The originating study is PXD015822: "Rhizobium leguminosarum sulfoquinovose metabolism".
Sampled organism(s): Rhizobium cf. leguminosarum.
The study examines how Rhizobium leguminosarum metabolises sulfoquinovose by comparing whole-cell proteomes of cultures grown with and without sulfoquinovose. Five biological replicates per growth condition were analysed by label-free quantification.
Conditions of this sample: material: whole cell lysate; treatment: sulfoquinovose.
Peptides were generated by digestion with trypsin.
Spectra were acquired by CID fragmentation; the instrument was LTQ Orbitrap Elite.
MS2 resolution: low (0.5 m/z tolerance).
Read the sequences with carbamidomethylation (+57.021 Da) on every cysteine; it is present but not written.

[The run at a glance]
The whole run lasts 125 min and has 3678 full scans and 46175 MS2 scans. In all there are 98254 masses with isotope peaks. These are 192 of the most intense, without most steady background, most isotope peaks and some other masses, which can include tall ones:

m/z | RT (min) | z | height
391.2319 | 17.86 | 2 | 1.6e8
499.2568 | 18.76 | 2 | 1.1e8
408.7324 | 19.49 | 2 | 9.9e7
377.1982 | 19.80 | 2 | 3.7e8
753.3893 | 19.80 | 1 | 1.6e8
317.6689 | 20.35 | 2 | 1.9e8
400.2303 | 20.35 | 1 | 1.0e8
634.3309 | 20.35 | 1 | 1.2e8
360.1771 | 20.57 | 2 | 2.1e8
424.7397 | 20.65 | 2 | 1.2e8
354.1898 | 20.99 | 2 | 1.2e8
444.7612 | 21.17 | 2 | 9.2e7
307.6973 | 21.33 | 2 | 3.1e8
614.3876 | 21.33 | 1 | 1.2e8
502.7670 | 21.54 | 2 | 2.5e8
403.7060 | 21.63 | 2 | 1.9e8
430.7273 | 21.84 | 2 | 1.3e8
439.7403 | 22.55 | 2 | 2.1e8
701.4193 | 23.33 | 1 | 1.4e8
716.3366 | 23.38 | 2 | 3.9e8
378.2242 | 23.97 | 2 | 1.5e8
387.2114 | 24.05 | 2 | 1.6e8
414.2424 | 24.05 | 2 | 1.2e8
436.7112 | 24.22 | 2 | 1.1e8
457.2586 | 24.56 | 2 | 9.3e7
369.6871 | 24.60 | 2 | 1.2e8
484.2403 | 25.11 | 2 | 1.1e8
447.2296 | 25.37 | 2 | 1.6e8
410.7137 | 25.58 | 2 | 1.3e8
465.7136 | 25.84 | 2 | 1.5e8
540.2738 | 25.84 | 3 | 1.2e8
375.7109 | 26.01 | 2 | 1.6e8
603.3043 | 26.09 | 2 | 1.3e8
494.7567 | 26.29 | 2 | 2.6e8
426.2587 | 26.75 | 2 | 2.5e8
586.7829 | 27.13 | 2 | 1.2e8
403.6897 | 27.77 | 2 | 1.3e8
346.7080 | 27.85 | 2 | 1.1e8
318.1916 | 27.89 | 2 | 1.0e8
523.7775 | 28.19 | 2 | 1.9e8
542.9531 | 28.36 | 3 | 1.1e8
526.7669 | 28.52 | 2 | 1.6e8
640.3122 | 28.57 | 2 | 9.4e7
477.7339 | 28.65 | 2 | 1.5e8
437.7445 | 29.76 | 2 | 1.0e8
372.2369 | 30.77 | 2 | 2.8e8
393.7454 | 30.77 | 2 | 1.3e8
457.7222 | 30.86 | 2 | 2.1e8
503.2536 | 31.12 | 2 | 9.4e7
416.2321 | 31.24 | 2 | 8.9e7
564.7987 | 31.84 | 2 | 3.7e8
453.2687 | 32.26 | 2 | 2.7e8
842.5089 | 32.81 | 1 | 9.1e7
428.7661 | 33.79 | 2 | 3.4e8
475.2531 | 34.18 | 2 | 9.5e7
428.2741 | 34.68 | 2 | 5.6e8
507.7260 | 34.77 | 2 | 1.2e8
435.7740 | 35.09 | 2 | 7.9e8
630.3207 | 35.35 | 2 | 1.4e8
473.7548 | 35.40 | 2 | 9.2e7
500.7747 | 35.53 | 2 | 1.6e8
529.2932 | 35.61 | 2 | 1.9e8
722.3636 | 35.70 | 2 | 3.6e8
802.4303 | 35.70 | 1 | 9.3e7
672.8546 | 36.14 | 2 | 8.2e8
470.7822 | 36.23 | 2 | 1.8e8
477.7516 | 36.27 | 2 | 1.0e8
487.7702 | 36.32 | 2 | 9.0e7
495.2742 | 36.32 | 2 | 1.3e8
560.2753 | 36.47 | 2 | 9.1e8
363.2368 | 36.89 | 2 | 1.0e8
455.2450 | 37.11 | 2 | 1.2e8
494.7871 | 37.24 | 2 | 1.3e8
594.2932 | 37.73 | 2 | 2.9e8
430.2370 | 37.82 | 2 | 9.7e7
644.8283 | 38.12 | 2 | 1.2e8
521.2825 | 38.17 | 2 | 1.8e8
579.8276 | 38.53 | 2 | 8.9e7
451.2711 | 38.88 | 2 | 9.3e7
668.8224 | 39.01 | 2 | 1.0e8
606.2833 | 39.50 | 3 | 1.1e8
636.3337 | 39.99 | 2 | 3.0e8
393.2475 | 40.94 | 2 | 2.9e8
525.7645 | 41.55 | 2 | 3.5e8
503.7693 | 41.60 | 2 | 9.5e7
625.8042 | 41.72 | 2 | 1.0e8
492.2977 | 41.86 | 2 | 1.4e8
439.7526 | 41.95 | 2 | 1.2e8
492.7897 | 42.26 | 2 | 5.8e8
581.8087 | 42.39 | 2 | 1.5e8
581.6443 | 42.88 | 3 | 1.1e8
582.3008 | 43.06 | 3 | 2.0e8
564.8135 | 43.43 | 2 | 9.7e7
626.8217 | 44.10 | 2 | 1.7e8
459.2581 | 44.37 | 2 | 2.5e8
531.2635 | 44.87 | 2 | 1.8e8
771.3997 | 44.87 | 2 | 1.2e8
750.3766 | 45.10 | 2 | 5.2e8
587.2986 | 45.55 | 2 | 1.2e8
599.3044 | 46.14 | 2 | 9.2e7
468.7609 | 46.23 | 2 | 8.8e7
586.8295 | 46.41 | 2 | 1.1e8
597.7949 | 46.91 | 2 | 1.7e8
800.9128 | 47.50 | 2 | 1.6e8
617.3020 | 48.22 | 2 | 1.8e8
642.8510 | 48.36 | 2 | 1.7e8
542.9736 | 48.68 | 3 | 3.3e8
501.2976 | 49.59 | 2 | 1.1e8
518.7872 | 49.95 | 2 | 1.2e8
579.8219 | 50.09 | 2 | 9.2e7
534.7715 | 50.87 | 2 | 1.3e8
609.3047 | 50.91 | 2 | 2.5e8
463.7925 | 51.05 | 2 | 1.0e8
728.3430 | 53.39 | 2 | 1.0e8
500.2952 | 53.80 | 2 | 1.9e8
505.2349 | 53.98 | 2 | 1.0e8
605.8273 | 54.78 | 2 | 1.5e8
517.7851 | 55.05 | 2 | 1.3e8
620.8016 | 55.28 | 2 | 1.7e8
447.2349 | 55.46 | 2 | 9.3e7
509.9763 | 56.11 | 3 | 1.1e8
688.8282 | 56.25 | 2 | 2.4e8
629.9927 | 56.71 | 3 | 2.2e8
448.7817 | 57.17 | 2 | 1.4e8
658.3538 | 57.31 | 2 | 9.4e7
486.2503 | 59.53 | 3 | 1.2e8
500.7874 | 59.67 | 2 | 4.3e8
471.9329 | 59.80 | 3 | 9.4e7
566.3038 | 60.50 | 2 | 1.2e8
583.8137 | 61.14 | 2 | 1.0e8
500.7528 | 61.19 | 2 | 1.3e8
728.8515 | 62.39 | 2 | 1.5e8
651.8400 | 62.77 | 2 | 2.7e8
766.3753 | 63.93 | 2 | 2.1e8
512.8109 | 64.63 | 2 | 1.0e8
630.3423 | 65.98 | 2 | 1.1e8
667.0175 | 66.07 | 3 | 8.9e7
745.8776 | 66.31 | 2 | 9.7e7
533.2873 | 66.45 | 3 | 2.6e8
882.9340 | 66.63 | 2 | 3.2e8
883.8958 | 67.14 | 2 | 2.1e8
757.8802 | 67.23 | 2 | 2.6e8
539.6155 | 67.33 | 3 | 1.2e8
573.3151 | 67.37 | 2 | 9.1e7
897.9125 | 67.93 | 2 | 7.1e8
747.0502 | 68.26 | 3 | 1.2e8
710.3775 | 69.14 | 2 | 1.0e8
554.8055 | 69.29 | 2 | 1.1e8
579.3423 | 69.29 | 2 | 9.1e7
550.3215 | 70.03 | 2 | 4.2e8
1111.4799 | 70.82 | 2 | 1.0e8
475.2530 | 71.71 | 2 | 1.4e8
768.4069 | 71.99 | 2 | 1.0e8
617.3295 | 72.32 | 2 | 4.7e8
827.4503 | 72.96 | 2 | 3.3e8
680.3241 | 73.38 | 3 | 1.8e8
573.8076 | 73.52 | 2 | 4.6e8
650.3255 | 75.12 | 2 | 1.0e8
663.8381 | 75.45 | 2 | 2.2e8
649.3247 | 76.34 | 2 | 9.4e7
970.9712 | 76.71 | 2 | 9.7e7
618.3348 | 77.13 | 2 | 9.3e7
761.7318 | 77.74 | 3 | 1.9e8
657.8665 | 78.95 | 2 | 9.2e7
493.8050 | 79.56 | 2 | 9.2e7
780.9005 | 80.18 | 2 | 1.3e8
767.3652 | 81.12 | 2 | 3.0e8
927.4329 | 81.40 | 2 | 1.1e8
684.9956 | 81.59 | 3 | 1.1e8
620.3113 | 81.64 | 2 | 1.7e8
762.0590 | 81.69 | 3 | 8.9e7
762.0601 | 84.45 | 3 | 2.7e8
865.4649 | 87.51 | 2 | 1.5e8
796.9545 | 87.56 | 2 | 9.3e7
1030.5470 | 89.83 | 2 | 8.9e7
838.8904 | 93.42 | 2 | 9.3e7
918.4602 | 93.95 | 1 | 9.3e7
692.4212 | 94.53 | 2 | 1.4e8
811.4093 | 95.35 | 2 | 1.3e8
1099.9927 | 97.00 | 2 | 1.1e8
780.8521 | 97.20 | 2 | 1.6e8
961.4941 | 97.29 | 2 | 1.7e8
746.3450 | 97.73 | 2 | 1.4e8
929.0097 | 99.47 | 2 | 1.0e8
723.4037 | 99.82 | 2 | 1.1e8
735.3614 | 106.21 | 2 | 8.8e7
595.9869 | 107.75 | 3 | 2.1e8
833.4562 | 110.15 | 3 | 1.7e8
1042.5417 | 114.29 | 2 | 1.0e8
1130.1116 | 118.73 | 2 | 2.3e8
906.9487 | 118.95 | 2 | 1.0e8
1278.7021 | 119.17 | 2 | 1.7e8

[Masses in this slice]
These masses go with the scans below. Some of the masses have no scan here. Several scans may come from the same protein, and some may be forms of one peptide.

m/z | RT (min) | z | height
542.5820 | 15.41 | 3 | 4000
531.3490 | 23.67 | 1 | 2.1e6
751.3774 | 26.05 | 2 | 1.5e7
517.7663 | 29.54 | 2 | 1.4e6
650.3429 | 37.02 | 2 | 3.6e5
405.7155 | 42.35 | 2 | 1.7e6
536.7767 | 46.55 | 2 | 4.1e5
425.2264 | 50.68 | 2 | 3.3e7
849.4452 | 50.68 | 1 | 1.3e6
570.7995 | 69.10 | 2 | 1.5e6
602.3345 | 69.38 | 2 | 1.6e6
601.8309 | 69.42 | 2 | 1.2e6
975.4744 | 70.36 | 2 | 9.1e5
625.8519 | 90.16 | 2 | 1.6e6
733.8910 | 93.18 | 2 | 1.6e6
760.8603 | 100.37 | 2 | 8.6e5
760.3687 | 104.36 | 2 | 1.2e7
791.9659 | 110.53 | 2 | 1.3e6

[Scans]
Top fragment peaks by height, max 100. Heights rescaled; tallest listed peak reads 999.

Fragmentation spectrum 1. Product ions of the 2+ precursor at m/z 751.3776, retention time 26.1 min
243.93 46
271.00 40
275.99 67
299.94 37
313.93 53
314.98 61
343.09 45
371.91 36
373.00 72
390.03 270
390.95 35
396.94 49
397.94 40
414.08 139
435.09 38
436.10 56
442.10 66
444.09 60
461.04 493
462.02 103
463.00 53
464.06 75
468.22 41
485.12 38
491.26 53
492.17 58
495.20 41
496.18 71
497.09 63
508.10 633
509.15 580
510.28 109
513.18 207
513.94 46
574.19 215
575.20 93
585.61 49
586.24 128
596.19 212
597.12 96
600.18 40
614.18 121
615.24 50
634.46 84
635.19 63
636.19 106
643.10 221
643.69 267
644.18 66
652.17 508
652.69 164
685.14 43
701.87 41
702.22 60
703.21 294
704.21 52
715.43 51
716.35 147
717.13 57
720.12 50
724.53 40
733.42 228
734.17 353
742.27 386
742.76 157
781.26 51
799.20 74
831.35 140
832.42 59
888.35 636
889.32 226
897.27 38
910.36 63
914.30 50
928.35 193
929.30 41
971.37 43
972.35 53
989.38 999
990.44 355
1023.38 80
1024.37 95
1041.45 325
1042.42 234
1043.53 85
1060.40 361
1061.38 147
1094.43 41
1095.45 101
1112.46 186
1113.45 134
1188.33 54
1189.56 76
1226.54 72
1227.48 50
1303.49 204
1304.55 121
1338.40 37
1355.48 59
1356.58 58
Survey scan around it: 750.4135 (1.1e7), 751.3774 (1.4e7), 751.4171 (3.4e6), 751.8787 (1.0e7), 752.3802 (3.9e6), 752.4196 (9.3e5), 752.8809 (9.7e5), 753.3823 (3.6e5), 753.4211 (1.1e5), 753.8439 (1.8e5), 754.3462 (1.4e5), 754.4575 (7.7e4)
Sequence: VVDQATGQEIANEK
ID confidence: confident, 99%
Peak annotations: 989.38: y9, 888.35: y8, 652.17: y12++, 461.04: y4, 742.27: prec-H2O++, 1060.40: y10, 990.44: y9 13C, 1041.45: b10, 703.21: y6, 390.03: y3, 889.32: y8 13C, 574.19: y5, 596.19: b6-H2O, 513.18: b5, 1303.49: y12, 928.35: b9, 1112.46: b11, 1061.38: y10 13C, 831.35: y7, 414.08: a4, 1113.45: b11 13C, 586.24: a6, 614.18: b6, 1304.55: y12 13C, 462.02: y4 13C, 1095.45: b11-NH3, 1024.37: b10-NH3, 575.20: y5 13C, 1023.38: b10-H2O, 799.20: b8, 373.00: y3-NH3, 1226.54: b12, 496.18: b5-NH3, 275.99: y2, 442.10: b4, 910.36: b9-H2O, 444.09: y4-NH3, 1355.48: b13, 832.42: y7 13C, 1356.58: b13 13C, 972.35: y9-NH3, 704.21: y6 13C, 781.26: b8-H2O, 615.24: b6 13C, 1227.48: b12 13C, 971.37: y9-H2O, 701.87: y13++, 1094.43: b11-H2O, 929.30: b9 13C, 485.12: a5, 390.95: y3 13C

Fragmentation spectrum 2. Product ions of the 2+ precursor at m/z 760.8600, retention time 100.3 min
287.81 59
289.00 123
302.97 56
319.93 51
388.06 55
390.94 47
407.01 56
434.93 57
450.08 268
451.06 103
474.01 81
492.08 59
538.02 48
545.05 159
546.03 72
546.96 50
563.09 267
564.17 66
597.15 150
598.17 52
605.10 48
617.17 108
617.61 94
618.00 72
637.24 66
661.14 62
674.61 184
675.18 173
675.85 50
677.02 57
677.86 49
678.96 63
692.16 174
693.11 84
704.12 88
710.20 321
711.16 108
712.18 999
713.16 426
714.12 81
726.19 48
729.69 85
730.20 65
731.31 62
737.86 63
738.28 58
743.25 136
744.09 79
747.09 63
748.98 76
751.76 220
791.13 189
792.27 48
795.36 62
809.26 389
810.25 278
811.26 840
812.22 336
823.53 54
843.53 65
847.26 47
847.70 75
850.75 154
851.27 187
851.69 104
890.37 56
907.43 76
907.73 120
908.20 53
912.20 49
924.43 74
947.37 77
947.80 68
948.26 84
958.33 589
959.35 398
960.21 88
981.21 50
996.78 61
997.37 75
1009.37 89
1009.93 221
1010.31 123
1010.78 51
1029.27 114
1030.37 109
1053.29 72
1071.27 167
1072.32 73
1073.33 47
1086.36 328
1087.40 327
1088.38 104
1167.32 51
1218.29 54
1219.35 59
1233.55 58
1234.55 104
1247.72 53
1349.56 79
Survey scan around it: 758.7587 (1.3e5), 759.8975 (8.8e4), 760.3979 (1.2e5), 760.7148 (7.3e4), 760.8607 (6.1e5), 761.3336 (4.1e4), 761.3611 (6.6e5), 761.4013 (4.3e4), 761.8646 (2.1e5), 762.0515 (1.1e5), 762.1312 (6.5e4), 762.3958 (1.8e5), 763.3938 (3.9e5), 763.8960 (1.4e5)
Sequence: TADFGAFVN(+0.98)FFGAR
ID confidence: confident, 99%
Peak annotations: 712.18: y6, 811.26: y7, 958.33: y8, 713.16: y6 13C, 959.35: y8 13C, 809.26: b8, 812.22: y7 13C, 1086.36: y10, 710.20: b7, 450.08: y4, 563.09: b6, 751.76: prec-H2O++, 791.13: b8-H2O, 674.61: y12++, 692.16: b7-H2O, 1071.27: b10, 545.05: b6-H2O, 597.15: y5, 1029.27: y9, 617.17: y11++, 711.16: b7 13C, 451.06: y4 13C, 693.11: b7-H2O 13C, 474.01: b5-H2O, 1072.32: b10 13C, 1053.29: b10-H2O, 546.03: b6-H2O 13C, 564.17: b6 13C, 492.08: b5, 1233.55: y11, 302.97: y3, 407.01: a4, 598.17: y5 13C, 792.27: b8-H2O 13C

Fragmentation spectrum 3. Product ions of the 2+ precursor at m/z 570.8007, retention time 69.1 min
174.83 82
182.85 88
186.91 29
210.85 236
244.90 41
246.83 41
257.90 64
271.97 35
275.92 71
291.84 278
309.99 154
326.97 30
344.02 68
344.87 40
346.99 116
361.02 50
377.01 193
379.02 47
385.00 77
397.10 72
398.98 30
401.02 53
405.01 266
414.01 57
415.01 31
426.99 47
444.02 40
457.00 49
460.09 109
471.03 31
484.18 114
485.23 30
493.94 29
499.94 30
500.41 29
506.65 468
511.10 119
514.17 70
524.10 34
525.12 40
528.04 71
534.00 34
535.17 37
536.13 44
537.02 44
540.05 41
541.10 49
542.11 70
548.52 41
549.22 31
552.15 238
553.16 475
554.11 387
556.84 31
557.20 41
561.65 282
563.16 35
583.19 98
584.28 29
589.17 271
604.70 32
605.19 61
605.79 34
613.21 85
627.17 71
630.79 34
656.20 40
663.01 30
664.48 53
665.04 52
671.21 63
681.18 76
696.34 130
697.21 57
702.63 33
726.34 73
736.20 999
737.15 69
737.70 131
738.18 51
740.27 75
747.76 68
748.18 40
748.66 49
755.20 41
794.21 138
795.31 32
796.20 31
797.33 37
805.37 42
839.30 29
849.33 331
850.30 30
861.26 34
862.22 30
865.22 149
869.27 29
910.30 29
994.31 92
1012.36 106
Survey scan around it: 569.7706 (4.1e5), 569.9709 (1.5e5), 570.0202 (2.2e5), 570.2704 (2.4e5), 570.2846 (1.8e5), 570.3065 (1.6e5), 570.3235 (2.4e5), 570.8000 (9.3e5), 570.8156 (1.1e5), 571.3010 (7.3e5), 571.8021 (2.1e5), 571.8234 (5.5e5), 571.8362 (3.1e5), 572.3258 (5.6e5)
Sequence: GAYLFELAEK
ID confidence: confident, 99%
Peak annotations: 736.20: y6, 506.65: y8++, 849.33: y7, 561.65: prec-H2O++, 291.84: b3, 589.17: y5, 405.01: b4, 552.15: b5, 377.01: a4, 865.22: b8, 794.21: b7, 346.99: y3, 460.09: y4, 1012.36: y8, 994.31: b9, 681.18: b6, 275.92: y2, 737.15: y6 13C, 795.31: b7 13C, 850.30: y7 13C

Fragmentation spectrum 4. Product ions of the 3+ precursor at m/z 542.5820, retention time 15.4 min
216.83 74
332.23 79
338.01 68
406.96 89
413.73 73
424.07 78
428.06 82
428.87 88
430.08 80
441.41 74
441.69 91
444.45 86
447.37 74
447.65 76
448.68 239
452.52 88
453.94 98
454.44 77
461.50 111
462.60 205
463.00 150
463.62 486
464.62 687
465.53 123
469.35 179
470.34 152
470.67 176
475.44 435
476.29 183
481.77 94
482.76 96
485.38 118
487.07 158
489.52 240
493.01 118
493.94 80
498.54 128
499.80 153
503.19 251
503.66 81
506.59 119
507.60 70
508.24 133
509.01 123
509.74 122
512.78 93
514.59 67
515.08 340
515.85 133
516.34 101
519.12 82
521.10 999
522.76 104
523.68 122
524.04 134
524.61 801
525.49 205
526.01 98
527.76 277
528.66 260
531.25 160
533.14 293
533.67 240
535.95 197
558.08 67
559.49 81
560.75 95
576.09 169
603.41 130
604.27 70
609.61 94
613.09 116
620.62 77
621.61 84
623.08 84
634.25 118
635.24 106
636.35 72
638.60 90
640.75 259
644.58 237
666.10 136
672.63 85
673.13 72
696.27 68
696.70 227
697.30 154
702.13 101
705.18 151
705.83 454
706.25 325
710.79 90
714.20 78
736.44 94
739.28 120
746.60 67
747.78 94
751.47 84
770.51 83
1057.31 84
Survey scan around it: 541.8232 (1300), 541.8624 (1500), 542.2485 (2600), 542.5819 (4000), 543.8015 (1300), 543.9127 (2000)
Sequence: unknown

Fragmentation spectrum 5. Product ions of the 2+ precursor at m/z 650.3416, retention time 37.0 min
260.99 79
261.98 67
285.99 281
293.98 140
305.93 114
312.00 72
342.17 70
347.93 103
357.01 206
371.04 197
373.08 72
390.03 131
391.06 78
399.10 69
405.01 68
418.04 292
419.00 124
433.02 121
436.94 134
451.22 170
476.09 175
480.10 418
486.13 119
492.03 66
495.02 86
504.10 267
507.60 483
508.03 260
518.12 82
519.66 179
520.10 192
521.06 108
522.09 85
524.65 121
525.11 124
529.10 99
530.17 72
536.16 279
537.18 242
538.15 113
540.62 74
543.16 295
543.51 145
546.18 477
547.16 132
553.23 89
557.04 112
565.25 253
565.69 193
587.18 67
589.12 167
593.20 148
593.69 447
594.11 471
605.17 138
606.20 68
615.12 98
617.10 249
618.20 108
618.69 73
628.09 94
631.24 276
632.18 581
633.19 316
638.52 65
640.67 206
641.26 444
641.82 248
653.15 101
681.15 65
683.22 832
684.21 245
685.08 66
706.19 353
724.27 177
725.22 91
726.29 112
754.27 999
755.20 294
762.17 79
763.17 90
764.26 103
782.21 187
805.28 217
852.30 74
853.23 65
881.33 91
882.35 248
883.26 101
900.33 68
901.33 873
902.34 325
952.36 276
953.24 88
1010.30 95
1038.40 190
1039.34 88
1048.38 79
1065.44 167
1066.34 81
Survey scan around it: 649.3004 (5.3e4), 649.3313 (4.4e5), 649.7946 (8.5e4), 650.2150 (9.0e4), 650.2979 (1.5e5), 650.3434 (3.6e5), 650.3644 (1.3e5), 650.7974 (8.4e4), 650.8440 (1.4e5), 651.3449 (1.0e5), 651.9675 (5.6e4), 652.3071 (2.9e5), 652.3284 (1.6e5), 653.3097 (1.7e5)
Sequence: IGDIFAHQGVSR
ID confidence: confident, 99%
Peak annotations: 754.27: y7, 901.33: y8, 683.22: y6, 507.60: y9++, 546.18: y5 or b5, 594.11: y11++, 641.26: prec-H2O++, 902.34: y8 13C, 755.20: y7 13C, 418.04: y4, 285.99: b3, 565.25: y10++, 882.35: b8, 684.21: y6 13C, 1038.40: b10, 451.22: y8++, 883.26: b8 13C, 1039.34: b10 13C, 342.17: y6++, 399.10: b4

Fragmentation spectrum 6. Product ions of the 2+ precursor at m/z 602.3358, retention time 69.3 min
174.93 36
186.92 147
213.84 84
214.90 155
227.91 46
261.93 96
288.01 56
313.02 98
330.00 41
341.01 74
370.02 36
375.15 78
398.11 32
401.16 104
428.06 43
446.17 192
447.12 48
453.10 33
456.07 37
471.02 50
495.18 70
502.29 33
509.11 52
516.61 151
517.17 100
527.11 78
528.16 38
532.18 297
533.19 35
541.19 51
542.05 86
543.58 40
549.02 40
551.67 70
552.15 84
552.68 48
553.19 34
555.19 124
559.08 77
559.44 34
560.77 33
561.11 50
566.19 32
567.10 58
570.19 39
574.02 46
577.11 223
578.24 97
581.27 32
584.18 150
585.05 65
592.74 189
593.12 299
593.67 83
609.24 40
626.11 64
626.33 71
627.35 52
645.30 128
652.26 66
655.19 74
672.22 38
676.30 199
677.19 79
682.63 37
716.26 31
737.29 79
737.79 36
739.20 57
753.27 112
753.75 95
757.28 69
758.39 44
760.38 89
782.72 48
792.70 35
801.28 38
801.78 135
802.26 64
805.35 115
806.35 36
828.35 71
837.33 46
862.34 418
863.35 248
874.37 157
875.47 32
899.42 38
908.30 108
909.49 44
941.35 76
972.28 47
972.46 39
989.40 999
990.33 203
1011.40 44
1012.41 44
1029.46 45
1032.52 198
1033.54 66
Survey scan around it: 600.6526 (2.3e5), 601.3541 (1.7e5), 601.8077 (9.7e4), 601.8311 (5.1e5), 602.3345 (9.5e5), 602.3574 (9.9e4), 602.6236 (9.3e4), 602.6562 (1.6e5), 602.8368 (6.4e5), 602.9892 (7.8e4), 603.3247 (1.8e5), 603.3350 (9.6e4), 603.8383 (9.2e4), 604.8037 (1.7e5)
Sequence: VAGLGEVMALSR selected as M+1
ID confidence: probable, 90%
Peak annotations: 862.34: y8, 863.35: y8 13C, 577.11: y5, 676.30: y6, 1032.52: y10, 446.17: y4, 592.74: prec-H2O++, 516.61: y10++, 805.35: y7, 578.24: y5 13C, 261.93: y2, 552.15: y11++, 677.19: y6 13C, 527.11: b6, 375.15: y3, 941.35: b10, 828.35: b9, 626.33: b7, 757.28: b8, 1033.54: y10 13C, 509.11: b6-H2O, 447.12: y4 13C, 758.39: b8 13C, 806.35: y7 13C, 398.11: b5

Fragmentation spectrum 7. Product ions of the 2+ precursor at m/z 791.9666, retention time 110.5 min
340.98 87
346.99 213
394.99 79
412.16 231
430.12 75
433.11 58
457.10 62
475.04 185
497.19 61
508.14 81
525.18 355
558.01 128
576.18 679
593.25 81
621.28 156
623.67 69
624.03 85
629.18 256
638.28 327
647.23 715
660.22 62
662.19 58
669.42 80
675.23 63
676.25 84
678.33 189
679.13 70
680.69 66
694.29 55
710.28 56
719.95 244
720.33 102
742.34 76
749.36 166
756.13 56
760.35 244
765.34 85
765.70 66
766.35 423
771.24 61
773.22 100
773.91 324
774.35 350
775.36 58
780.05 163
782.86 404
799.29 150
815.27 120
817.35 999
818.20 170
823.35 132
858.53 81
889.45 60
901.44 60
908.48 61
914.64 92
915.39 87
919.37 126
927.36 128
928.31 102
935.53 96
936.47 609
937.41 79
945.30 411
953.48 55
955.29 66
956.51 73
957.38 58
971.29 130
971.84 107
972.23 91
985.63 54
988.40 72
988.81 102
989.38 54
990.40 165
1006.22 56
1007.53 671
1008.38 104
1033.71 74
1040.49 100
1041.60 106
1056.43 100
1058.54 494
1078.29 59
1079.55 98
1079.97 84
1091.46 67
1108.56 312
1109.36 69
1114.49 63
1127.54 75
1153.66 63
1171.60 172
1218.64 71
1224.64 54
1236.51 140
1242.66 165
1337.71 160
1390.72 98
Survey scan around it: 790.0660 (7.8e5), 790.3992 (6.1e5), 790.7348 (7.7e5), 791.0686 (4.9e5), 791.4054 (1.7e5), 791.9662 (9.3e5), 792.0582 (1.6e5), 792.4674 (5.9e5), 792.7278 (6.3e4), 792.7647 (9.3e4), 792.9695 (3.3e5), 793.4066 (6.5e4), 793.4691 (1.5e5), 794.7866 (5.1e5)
Sequence: NLLAIIQGIATQTAR
ID confidence: confident, 99%
Peak annotations: 817.35: y8, 647.23: y6, 576.18: y5, 1007.53: b10, 936.47: b9, 1058.54: y10, 766.35: b7, 945.30: y9, 782.86: prec-H2O++, 525.18: b5, 638.28: b6, 1108.56: b11, 629.18: y6-H2O, 760.35: y7, 412.16: b4, 346.99: y3, 678.33: y13++, 475.04: y4, 1171.60: y11, 818.20: y8 13C, 749.36: b7-NH3, 1242.66: y12, 990.40: b10-NH3, 1337.71: b13, 621.28: b6-NH3, 799.29: y8-H2O, 1236.51: b12, 823.35: b8, 927.36: y9-H2O, 919.37: b9-NH3, 1008.38: b10 13C, 1040.49: y10-H2O, 1390.72: b14-H2O, 340.98: b3, 508.14: b5-NH3, 937.41: b9 13C, 742.34: y7-H2O, 1218.64: b12-H2O, 1091.46: b11-NH3, 1153.66: y11-H2O, 457.10: y4-H2O, 908.48: a9, 497.19: a5, 1224.64: y12-H2O

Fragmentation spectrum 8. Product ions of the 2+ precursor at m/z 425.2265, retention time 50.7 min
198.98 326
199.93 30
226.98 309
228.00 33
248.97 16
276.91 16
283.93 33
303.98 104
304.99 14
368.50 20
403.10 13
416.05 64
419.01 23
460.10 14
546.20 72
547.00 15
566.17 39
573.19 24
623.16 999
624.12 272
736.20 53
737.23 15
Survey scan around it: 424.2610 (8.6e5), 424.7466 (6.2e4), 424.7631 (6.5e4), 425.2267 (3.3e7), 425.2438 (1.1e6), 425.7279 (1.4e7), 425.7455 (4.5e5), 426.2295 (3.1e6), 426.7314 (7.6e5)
Sequence: LLGFDER
ID confidence: confident, 99%
Peak annotations: 623.16: y5, 198.98: a2, 226.98: b2, 624.12: y5 13C, 303.98: y2, 546.20: b5, 416.05: prec-H2O++, 736.20: y6, 566.17: y4, 419.01: y3, 547.00: b5 13C, 737.23: y6 13C

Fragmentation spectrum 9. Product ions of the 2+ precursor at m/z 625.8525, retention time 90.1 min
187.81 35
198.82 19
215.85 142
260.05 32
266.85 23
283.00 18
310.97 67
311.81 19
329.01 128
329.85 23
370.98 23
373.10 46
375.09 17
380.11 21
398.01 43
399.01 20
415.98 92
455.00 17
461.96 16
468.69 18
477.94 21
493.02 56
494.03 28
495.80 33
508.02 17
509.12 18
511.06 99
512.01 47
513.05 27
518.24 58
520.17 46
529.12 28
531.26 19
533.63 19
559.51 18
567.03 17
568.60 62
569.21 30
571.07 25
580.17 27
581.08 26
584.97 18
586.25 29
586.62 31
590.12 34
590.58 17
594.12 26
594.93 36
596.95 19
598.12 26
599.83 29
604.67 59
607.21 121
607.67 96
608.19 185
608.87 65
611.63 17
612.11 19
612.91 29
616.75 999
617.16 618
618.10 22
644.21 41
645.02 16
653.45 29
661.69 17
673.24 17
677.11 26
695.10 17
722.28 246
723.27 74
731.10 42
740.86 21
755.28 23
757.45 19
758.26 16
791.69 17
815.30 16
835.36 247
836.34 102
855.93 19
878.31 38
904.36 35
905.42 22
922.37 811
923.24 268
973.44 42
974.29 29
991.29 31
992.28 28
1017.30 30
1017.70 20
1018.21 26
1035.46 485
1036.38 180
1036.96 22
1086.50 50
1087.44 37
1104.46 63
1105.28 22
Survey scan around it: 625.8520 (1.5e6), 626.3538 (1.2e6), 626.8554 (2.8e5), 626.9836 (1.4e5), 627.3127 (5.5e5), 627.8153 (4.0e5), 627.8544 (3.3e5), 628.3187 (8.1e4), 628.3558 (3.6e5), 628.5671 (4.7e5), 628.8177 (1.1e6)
Sequence: NTLSLDSFLLK
ID confidence: confident, 99%
Peak annotations: 616.75: prec-H2O++, 922.37: y8, 1035.46: y9, 923.24: y8 13C, 835.36: y7, 722.28: y6, 1036.38: y9 13C, 215.85: b2, 329.01: b3, 607.21: y5, 836.34: y7 13C, 511.06: b5-H2O, 415.98: b4, 723.27: y6 13C, 310.97: b3-H2O, 1104.46: b10, 1086.50: b10-H2O, 520.17: y4, 373.10: y3, 398.01: b4-H2O, 973.44: b9-H2O, 644.21: b6, 878.31: b8, 904.36: y8-H2O, 260.05: y2, 991.29: b9, 529.12: b5, 1105.28: b10 13C, 645.02: b6 13C

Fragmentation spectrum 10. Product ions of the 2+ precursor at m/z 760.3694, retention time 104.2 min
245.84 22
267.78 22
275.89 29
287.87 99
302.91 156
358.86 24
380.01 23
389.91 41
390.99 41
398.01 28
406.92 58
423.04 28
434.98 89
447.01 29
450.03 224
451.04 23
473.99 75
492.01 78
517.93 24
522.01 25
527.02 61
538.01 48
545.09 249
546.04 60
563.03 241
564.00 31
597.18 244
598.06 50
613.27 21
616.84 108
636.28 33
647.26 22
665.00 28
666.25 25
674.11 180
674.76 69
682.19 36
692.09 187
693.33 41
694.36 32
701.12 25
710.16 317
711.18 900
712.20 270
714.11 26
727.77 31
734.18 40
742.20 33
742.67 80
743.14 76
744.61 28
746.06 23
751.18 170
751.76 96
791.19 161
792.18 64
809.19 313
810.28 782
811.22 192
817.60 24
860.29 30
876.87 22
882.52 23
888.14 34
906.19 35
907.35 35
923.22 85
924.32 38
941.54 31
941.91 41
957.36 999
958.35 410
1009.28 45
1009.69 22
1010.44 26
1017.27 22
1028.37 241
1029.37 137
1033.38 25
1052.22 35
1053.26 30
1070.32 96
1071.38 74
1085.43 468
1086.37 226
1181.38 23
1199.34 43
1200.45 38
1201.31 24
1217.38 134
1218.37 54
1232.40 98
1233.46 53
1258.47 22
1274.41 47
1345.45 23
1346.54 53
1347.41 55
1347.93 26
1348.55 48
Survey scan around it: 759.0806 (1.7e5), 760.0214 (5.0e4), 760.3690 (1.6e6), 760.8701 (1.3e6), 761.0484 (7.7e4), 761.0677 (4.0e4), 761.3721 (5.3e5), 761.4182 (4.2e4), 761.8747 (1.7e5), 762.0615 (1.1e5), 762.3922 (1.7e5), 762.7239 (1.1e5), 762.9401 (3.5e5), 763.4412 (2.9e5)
Compared with scan 2, the neutral mass is about 0.98 Da lighter. Recurring here: scan 2's b5, b6, b7, b8, y3, y4, y5 and y11++.
Sequence: TADFGAFVNFFGAR
ID confidence: confident, 99%
Peak annotations: 957.36: y8, 711.18: y6, 810.28: y7, 1085.43: y10, 958.35: y8 13C, 710.16: b7, 809.19: b8, 712.20: y6 13C, 545.09: b6-H2O, 597.18: y5, 563.03: b6, 1028.37: y9, 1086.37: y10 13C, 450.03: y4, 811.22: y7 13C, 692.09: b7-H2O, 674.11: y12++, 751.18: prec-H2O++, 791.19: b8-H2O, 302.91: y3, 1029.37: y9 13C, 1217.38: b11, 616.84: y11++, 287.87: b3, 1232.40: y11, 1070.32: b10, 434.98: b4, 923.22: b9, 492.01: b5, 473.99: b5-H2O, 1071.38: b10 13C, 792.18: b8-H2O 13C, 546.04: b6-H2O 13C, 1347.41: y12, 1218.37: b11 13C, 1233.46: y11 13C, 598.06: y5 13C, 1274.41: b12, 1199.34: b11-H2O, 924.32: b9 13C, 682.19: a7, 906.19: b9-NH3, 1052.22: b10-H2O, 564.00: b6 13C, 1345.45: b13, 451.04: y4 13C

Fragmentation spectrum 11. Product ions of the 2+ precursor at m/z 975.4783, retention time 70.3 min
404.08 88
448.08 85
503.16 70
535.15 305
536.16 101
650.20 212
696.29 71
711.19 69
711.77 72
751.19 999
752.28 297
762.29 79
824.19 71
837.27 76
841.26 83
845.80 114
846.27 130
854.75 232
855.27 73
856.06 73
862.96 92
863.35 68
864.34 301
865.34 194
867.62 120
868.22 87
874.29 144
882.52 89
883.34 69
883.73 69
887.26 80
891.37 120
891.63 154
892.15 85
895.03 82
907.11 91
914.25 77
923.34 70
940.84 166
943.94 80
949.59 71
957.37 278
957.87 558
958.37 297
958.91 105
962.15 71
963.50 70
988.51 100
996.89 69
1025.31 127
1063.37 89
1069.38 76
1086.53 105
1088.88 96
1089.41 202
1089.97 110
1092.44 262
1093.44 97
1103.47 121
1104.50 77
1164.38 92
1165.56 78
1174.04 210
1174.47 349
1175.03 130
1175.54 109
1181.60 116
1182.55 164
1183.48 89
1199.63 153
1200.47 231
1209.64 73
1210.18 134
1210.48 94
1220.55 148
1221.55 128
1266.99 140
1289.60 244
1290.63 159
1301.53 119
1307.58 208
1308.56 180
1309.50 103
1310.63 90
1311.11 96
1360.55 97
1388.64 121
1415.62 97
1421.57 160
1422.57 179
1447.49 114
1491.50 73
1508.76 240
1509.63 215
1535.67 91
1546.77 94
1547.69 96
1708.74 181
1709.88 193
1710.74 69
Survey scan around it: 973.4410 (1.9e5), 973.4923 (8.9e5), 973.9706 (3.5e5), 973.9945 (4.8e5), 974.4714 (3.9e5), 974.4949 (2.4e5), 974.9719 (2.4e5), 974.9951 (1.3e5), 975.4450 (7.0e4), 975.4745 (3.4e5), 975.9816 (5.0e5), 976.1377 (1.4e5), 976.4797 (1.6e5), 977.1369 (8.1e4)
Sequence: LQSLSNSQDLITDSSWR
ID confidence: confident, 99%
Peak annotations: 751.19: y6, 535.15: y4, 864.34: y7, 752.28: y6 13C, 1092.44: y9, 1508.76: y13, 1509.63: y13 13C, 650.20: y5, 1307.58: y11, 865.34: y7 13C, 1709.88: y15 13C, 1708.74: y15, 1308.56: y11 13C, 1422.57: y12 13C, 1182.55: b11-NH3, 1421.57: y12, 1199.63: b11, 1220.55: y10, 1221.55: y10 13C, 1181.60: b11-H2O, 1086.53: b10, 536.16: y4 13C, 1415.62: b13, 1093.44: y9 13C, 1183.48: b11-NH3 13C, 448.08: y3, 841.26: b8-NH3, 1069.38: b10-NH3, 1491.50: y13-NH3, 711.77: y12++

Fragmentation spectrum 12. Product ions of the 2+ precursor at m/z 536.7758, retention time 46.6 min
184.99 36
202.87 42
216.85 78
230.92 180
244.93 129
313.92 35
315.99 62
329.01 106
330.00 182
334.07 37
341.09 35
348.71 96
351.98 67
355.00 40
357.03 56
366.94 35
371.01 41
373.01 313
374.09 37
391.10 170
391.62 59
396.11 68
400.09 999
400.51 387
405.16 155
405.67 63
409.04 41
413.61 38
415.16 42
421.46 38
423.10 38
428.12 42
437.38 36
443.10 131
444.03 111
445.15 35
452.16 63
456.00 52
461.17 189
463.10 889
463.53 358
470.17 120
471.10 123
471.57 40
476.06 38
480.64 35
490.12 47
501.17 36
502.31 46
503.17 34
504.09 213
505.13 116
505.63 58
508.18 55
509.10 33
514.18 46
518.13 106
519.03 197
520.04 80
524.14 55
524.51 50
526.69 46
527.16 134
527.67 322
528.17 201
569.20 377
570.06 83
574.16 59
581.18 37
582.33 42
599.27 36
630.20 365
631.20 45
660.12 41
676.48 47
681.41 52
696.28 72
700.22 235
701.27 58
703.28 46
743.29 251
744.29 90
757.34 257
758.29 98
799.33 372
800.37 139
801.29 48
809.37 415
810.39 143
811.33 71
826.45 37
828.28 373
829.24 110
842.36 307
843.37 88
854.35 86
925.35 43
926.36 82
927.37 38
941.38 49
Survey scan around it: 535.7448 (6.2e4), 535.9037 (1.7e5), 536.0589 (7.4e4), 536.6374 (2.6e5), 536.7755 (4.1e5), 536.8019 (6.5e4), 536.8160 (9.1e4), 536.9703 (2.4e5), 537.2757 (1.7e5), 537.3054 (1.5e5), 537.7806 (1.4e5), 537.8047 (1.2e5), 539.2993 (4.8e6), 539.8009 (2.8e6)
Sequence: FPAGMPVPEK
ID confidence: likely, 70%
Alternatives: something else [unlikely, 30%]
Peak annotations: 463.10: y9++, 569.20: y5, 828.28: y8, 527.67: prec-H2O++, 373.01: y3 or b4, 757.34: y7, 700.22: y6 or b7, 504.09: b5, 244.93: b2, 829.24: y8 13C, 758.29: y7 13C, 570.06: y5 13C, 926.36: b9, 315.99: b3, 925.35: y9, 927.37: b9 13C

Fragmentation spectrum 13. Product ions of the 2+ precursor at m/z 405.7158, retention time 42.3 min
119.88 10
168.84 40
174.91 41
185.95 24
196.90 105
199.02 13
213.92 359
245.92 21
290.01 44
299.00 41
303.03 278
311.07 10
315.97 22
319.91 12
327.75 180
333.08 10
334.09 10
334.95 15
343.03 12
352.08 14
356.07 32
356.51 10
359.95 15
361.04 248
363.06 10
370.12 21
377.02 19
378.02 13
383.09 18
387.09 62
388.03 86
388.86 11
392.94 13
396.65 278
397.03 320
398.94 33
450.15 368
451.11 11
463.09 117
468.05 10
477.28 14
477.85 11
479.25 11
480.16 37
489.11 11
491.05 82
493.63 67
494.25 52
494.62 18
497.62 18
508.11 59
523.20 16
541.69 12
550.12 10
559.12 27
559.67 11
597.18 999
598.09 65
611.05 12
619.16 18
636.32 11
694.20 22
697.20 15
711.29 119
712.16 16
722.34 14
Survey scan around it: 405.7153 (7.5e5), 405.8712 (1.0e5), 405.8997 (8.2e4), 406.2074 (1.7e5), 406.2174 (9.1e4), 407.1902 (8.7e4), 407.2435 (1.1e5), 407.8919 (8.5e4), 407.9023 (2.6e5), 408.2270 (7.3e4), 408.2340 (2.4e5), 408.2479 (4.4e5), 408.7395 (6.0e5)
Against scan 10, the neutral mass is about 709.31 Da lighter. Shared peaks include scan 10's y3, y4, y5 and y6. Moved by the same mass: that scan's b9 to 213.92 (b2 here), b10 to 361.04 (b3 here), b11 to 508.11 (b4 here).
Sequence: VNFFGAR
ID confidence: confident, 99%
Peak annotations: 597.18: y5, 450.15: y4, 213.92: b2, 303.03: y3, 396.65: prec-H2O++, 361.04: b3, 711.29: y6, 196.90: b2-NH3, 491.05: b4-NH3, 598.09: y5 13C, 508.11: b4, 299.00: y5++, 174.91: y1, 480.16: a4, 356.07: y6++, 185.95: a2, 694.20: y6-NH3, 245.92: y2, 712.16: y6 13C, 451.11: y4 13C

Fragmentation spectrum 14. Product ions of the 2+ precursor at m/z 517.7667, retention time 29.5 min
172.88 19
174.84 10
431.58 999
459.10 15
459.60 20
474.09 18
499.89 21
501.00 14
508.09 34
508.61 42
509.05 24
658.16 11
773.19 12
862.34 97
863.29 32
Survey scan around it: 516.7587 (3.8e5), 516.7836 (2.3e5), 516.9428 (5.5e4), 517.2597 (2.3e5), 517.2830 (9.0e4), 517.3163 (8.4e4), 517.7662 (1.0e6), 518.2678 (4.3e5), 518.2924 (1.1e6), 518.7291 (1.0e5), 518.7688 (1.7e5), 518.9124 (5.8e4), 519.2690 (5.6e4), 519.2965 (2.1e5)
Sequence: unknown

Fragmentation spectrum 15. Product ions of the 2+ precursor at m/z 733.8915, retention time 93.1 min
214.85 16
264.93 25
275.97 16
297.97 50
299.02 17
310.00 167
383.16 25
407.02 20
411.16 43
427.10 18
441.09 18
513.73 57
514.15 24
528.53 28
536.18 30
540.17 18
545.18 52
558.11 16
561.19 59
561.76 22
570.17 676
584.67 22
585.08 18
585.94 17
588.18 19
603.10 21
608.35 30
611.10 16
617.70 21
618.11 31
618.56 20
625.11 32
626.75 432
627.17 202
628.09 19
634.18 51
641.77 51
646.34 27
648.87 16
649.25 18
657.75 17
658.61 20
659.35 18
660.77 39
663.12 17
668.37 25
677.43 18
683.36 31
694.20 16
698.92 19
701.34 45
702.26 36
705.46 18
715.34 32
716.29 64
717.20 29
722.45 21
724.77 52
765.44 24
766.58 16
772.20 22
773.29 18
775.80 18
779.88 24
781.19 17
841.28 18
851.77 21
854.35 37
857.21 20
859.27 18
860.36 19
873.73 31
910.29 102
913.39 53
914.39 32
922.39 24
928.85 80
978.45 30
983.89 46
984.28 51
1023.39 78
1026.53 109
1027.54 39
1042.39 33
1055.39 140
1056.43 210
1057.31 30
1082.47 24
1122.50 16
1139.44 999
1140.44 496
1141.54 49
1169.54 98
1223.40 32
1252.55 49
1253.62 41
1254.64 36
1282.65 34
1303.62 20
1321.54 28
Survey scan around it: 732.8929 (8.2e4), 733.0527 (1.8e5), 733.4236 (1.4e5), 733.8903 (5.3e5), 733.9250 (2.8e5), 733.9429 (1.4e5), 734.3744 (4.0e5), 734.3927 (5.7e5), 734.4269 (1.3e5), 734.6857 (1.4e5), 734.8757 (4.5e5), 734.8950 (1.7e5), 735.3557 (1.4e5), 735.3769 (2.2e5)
Sequence: LTIPETEFEIFK
ID confidence: confident, 99%
Peak annotations: 1139.44: y9, 570.17: y9++, 1140.44: y9 13C, 626.75: y10++, 310.00: b3-H2O, 1252.55: y10, 1253.62: y10 13C, 683.36: y5

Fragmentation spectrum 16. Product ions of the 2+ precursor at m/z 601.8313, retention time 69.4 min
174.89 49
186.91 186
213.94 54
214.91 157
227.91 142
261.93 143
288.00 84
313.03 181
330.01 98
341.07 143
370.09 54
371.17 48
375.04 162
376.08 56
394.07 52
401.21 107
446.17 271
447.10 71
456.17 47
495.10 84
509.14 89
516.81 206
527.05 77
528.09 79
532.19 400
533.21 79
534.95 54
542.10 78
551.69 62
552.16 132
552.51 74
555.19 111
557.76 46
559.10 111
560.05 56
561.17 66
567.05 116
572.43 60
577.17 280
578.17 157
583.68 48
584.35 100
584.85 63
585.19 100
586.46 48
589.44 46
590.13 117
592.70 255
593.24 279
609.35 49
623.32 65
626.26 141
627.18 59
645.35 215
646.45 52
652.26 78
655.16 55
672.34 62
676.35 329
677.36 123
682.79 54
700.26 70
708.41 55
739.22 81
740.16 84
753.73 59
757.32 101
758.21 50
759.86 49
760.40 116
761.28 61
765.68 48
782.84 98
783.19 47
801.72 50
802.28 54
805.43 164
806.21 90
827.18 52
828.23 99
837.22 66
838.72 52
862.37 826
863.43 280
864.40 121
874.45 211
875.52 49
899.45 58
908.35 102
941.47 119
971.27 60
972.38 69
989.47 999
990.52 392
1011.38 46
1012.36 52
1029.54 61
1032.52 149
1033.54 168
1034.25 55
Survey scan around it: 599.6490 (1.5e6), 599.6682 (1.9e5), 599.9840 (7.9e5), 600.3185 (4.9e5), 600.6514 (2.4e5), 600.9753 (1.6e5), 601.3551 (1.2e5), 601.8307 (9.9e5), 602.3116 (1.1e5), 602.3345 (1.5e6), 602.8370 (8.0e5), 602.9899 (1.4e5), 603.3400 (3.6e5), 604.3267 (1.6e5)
Sequence: VAGLGEVMALSR
ID confidence: confident, 99%
Peak annotations: 862.37: y8, 676.35: y6, 863.43: y8 13C, 577.17: y5, 446.17: y4, 592.70: prec-H2O++, 516.81: y10++, 313.03: a4, 805.43: y7, 375.04: y3, 1032.52: y10, 341.07: b4, 261.93: y2, 227.91: b3, 626.26: b7, 552.16: y11++, 677.36: y6 13C, 941.47: b10, 757.32: b8, 828.23: b9, 509.14: b6-H2O, 739.22: b8-H2O, 527.05: b6, 447.10: y4 13C, 627.18: b7 13C, 376.08: y3 13C, 370.09: a5, 758.21: b8 13C, 174.89: y1

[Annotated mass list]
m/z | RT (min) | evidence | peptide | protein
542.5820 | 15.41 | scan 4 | unlabelled | -
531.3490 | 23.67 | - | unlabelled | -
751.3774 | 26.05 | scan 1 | VVDQATGQEIANEK | pnp
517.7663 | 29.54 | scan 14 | unlabelled | -
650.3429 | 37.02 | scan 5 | IGDIFAHQGVSR | deoB
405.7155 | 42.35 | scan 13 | VNFFGAR | pnp
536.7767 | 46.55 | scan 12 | FPAGMPVPEK (uncertain) | deoB, if the peptide is right
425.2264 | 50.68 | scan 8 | LLGFDER | pnp
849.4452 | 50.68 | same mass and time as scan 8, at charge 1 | LLGFDER | pnp
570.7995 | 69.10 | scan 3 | GAYLFELAEK | histidine kinase (A0A2Z4YH58)
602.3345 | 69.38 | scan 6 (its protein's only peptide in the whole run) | VAGLGEVMALSR selected as M+1 | Iron transporter (A0A154IDM2) (rests on one peptide)
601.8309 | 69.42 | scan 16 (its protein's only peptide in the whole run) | VAGLGEVMALSR | Iron transporter (A0A154IDM2) (rests on one peptide)
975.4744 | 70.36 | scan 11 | LQSLSNSQDLITDSSWR | histidine kinase (A0A2Z4YH58)
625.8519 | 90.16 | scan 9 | NTLSLDSFLLK | histidine kinase (A0A2Z4YH58)
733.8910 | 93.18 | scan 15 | LTIPETEFEIFK | histidine kinase (A0A2Z4YH58)
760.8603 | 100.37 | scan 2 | TADFGAFVN(+0.98)FFGAR | pnp
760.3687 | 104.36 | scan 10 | TADFGAFVNFFGAR | pnp
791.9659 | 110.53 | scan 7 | NLLAIIQGIATQTAR | histidine kinase (A0A2Z4YH58)

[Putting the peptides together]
- Scans 1, 2, 8, 10 and 13: 4 peptides of Polyribonucleotide nucleotidyltransferase (pnp, A0A7Y2RA07, Rhizobium laguerreae). These scans cover residues 633-646, 677-683 and 692-705 of its 712 residues.
- Scans 3, 7, 9, 11 and 15: 5 peptides of histidine kinase (DLJ82_1932, A0A2Z4YH58, Rhizobium leguminosarum). These scans cover residues 189-214, 219-245 and 366-377 of its 379 residues.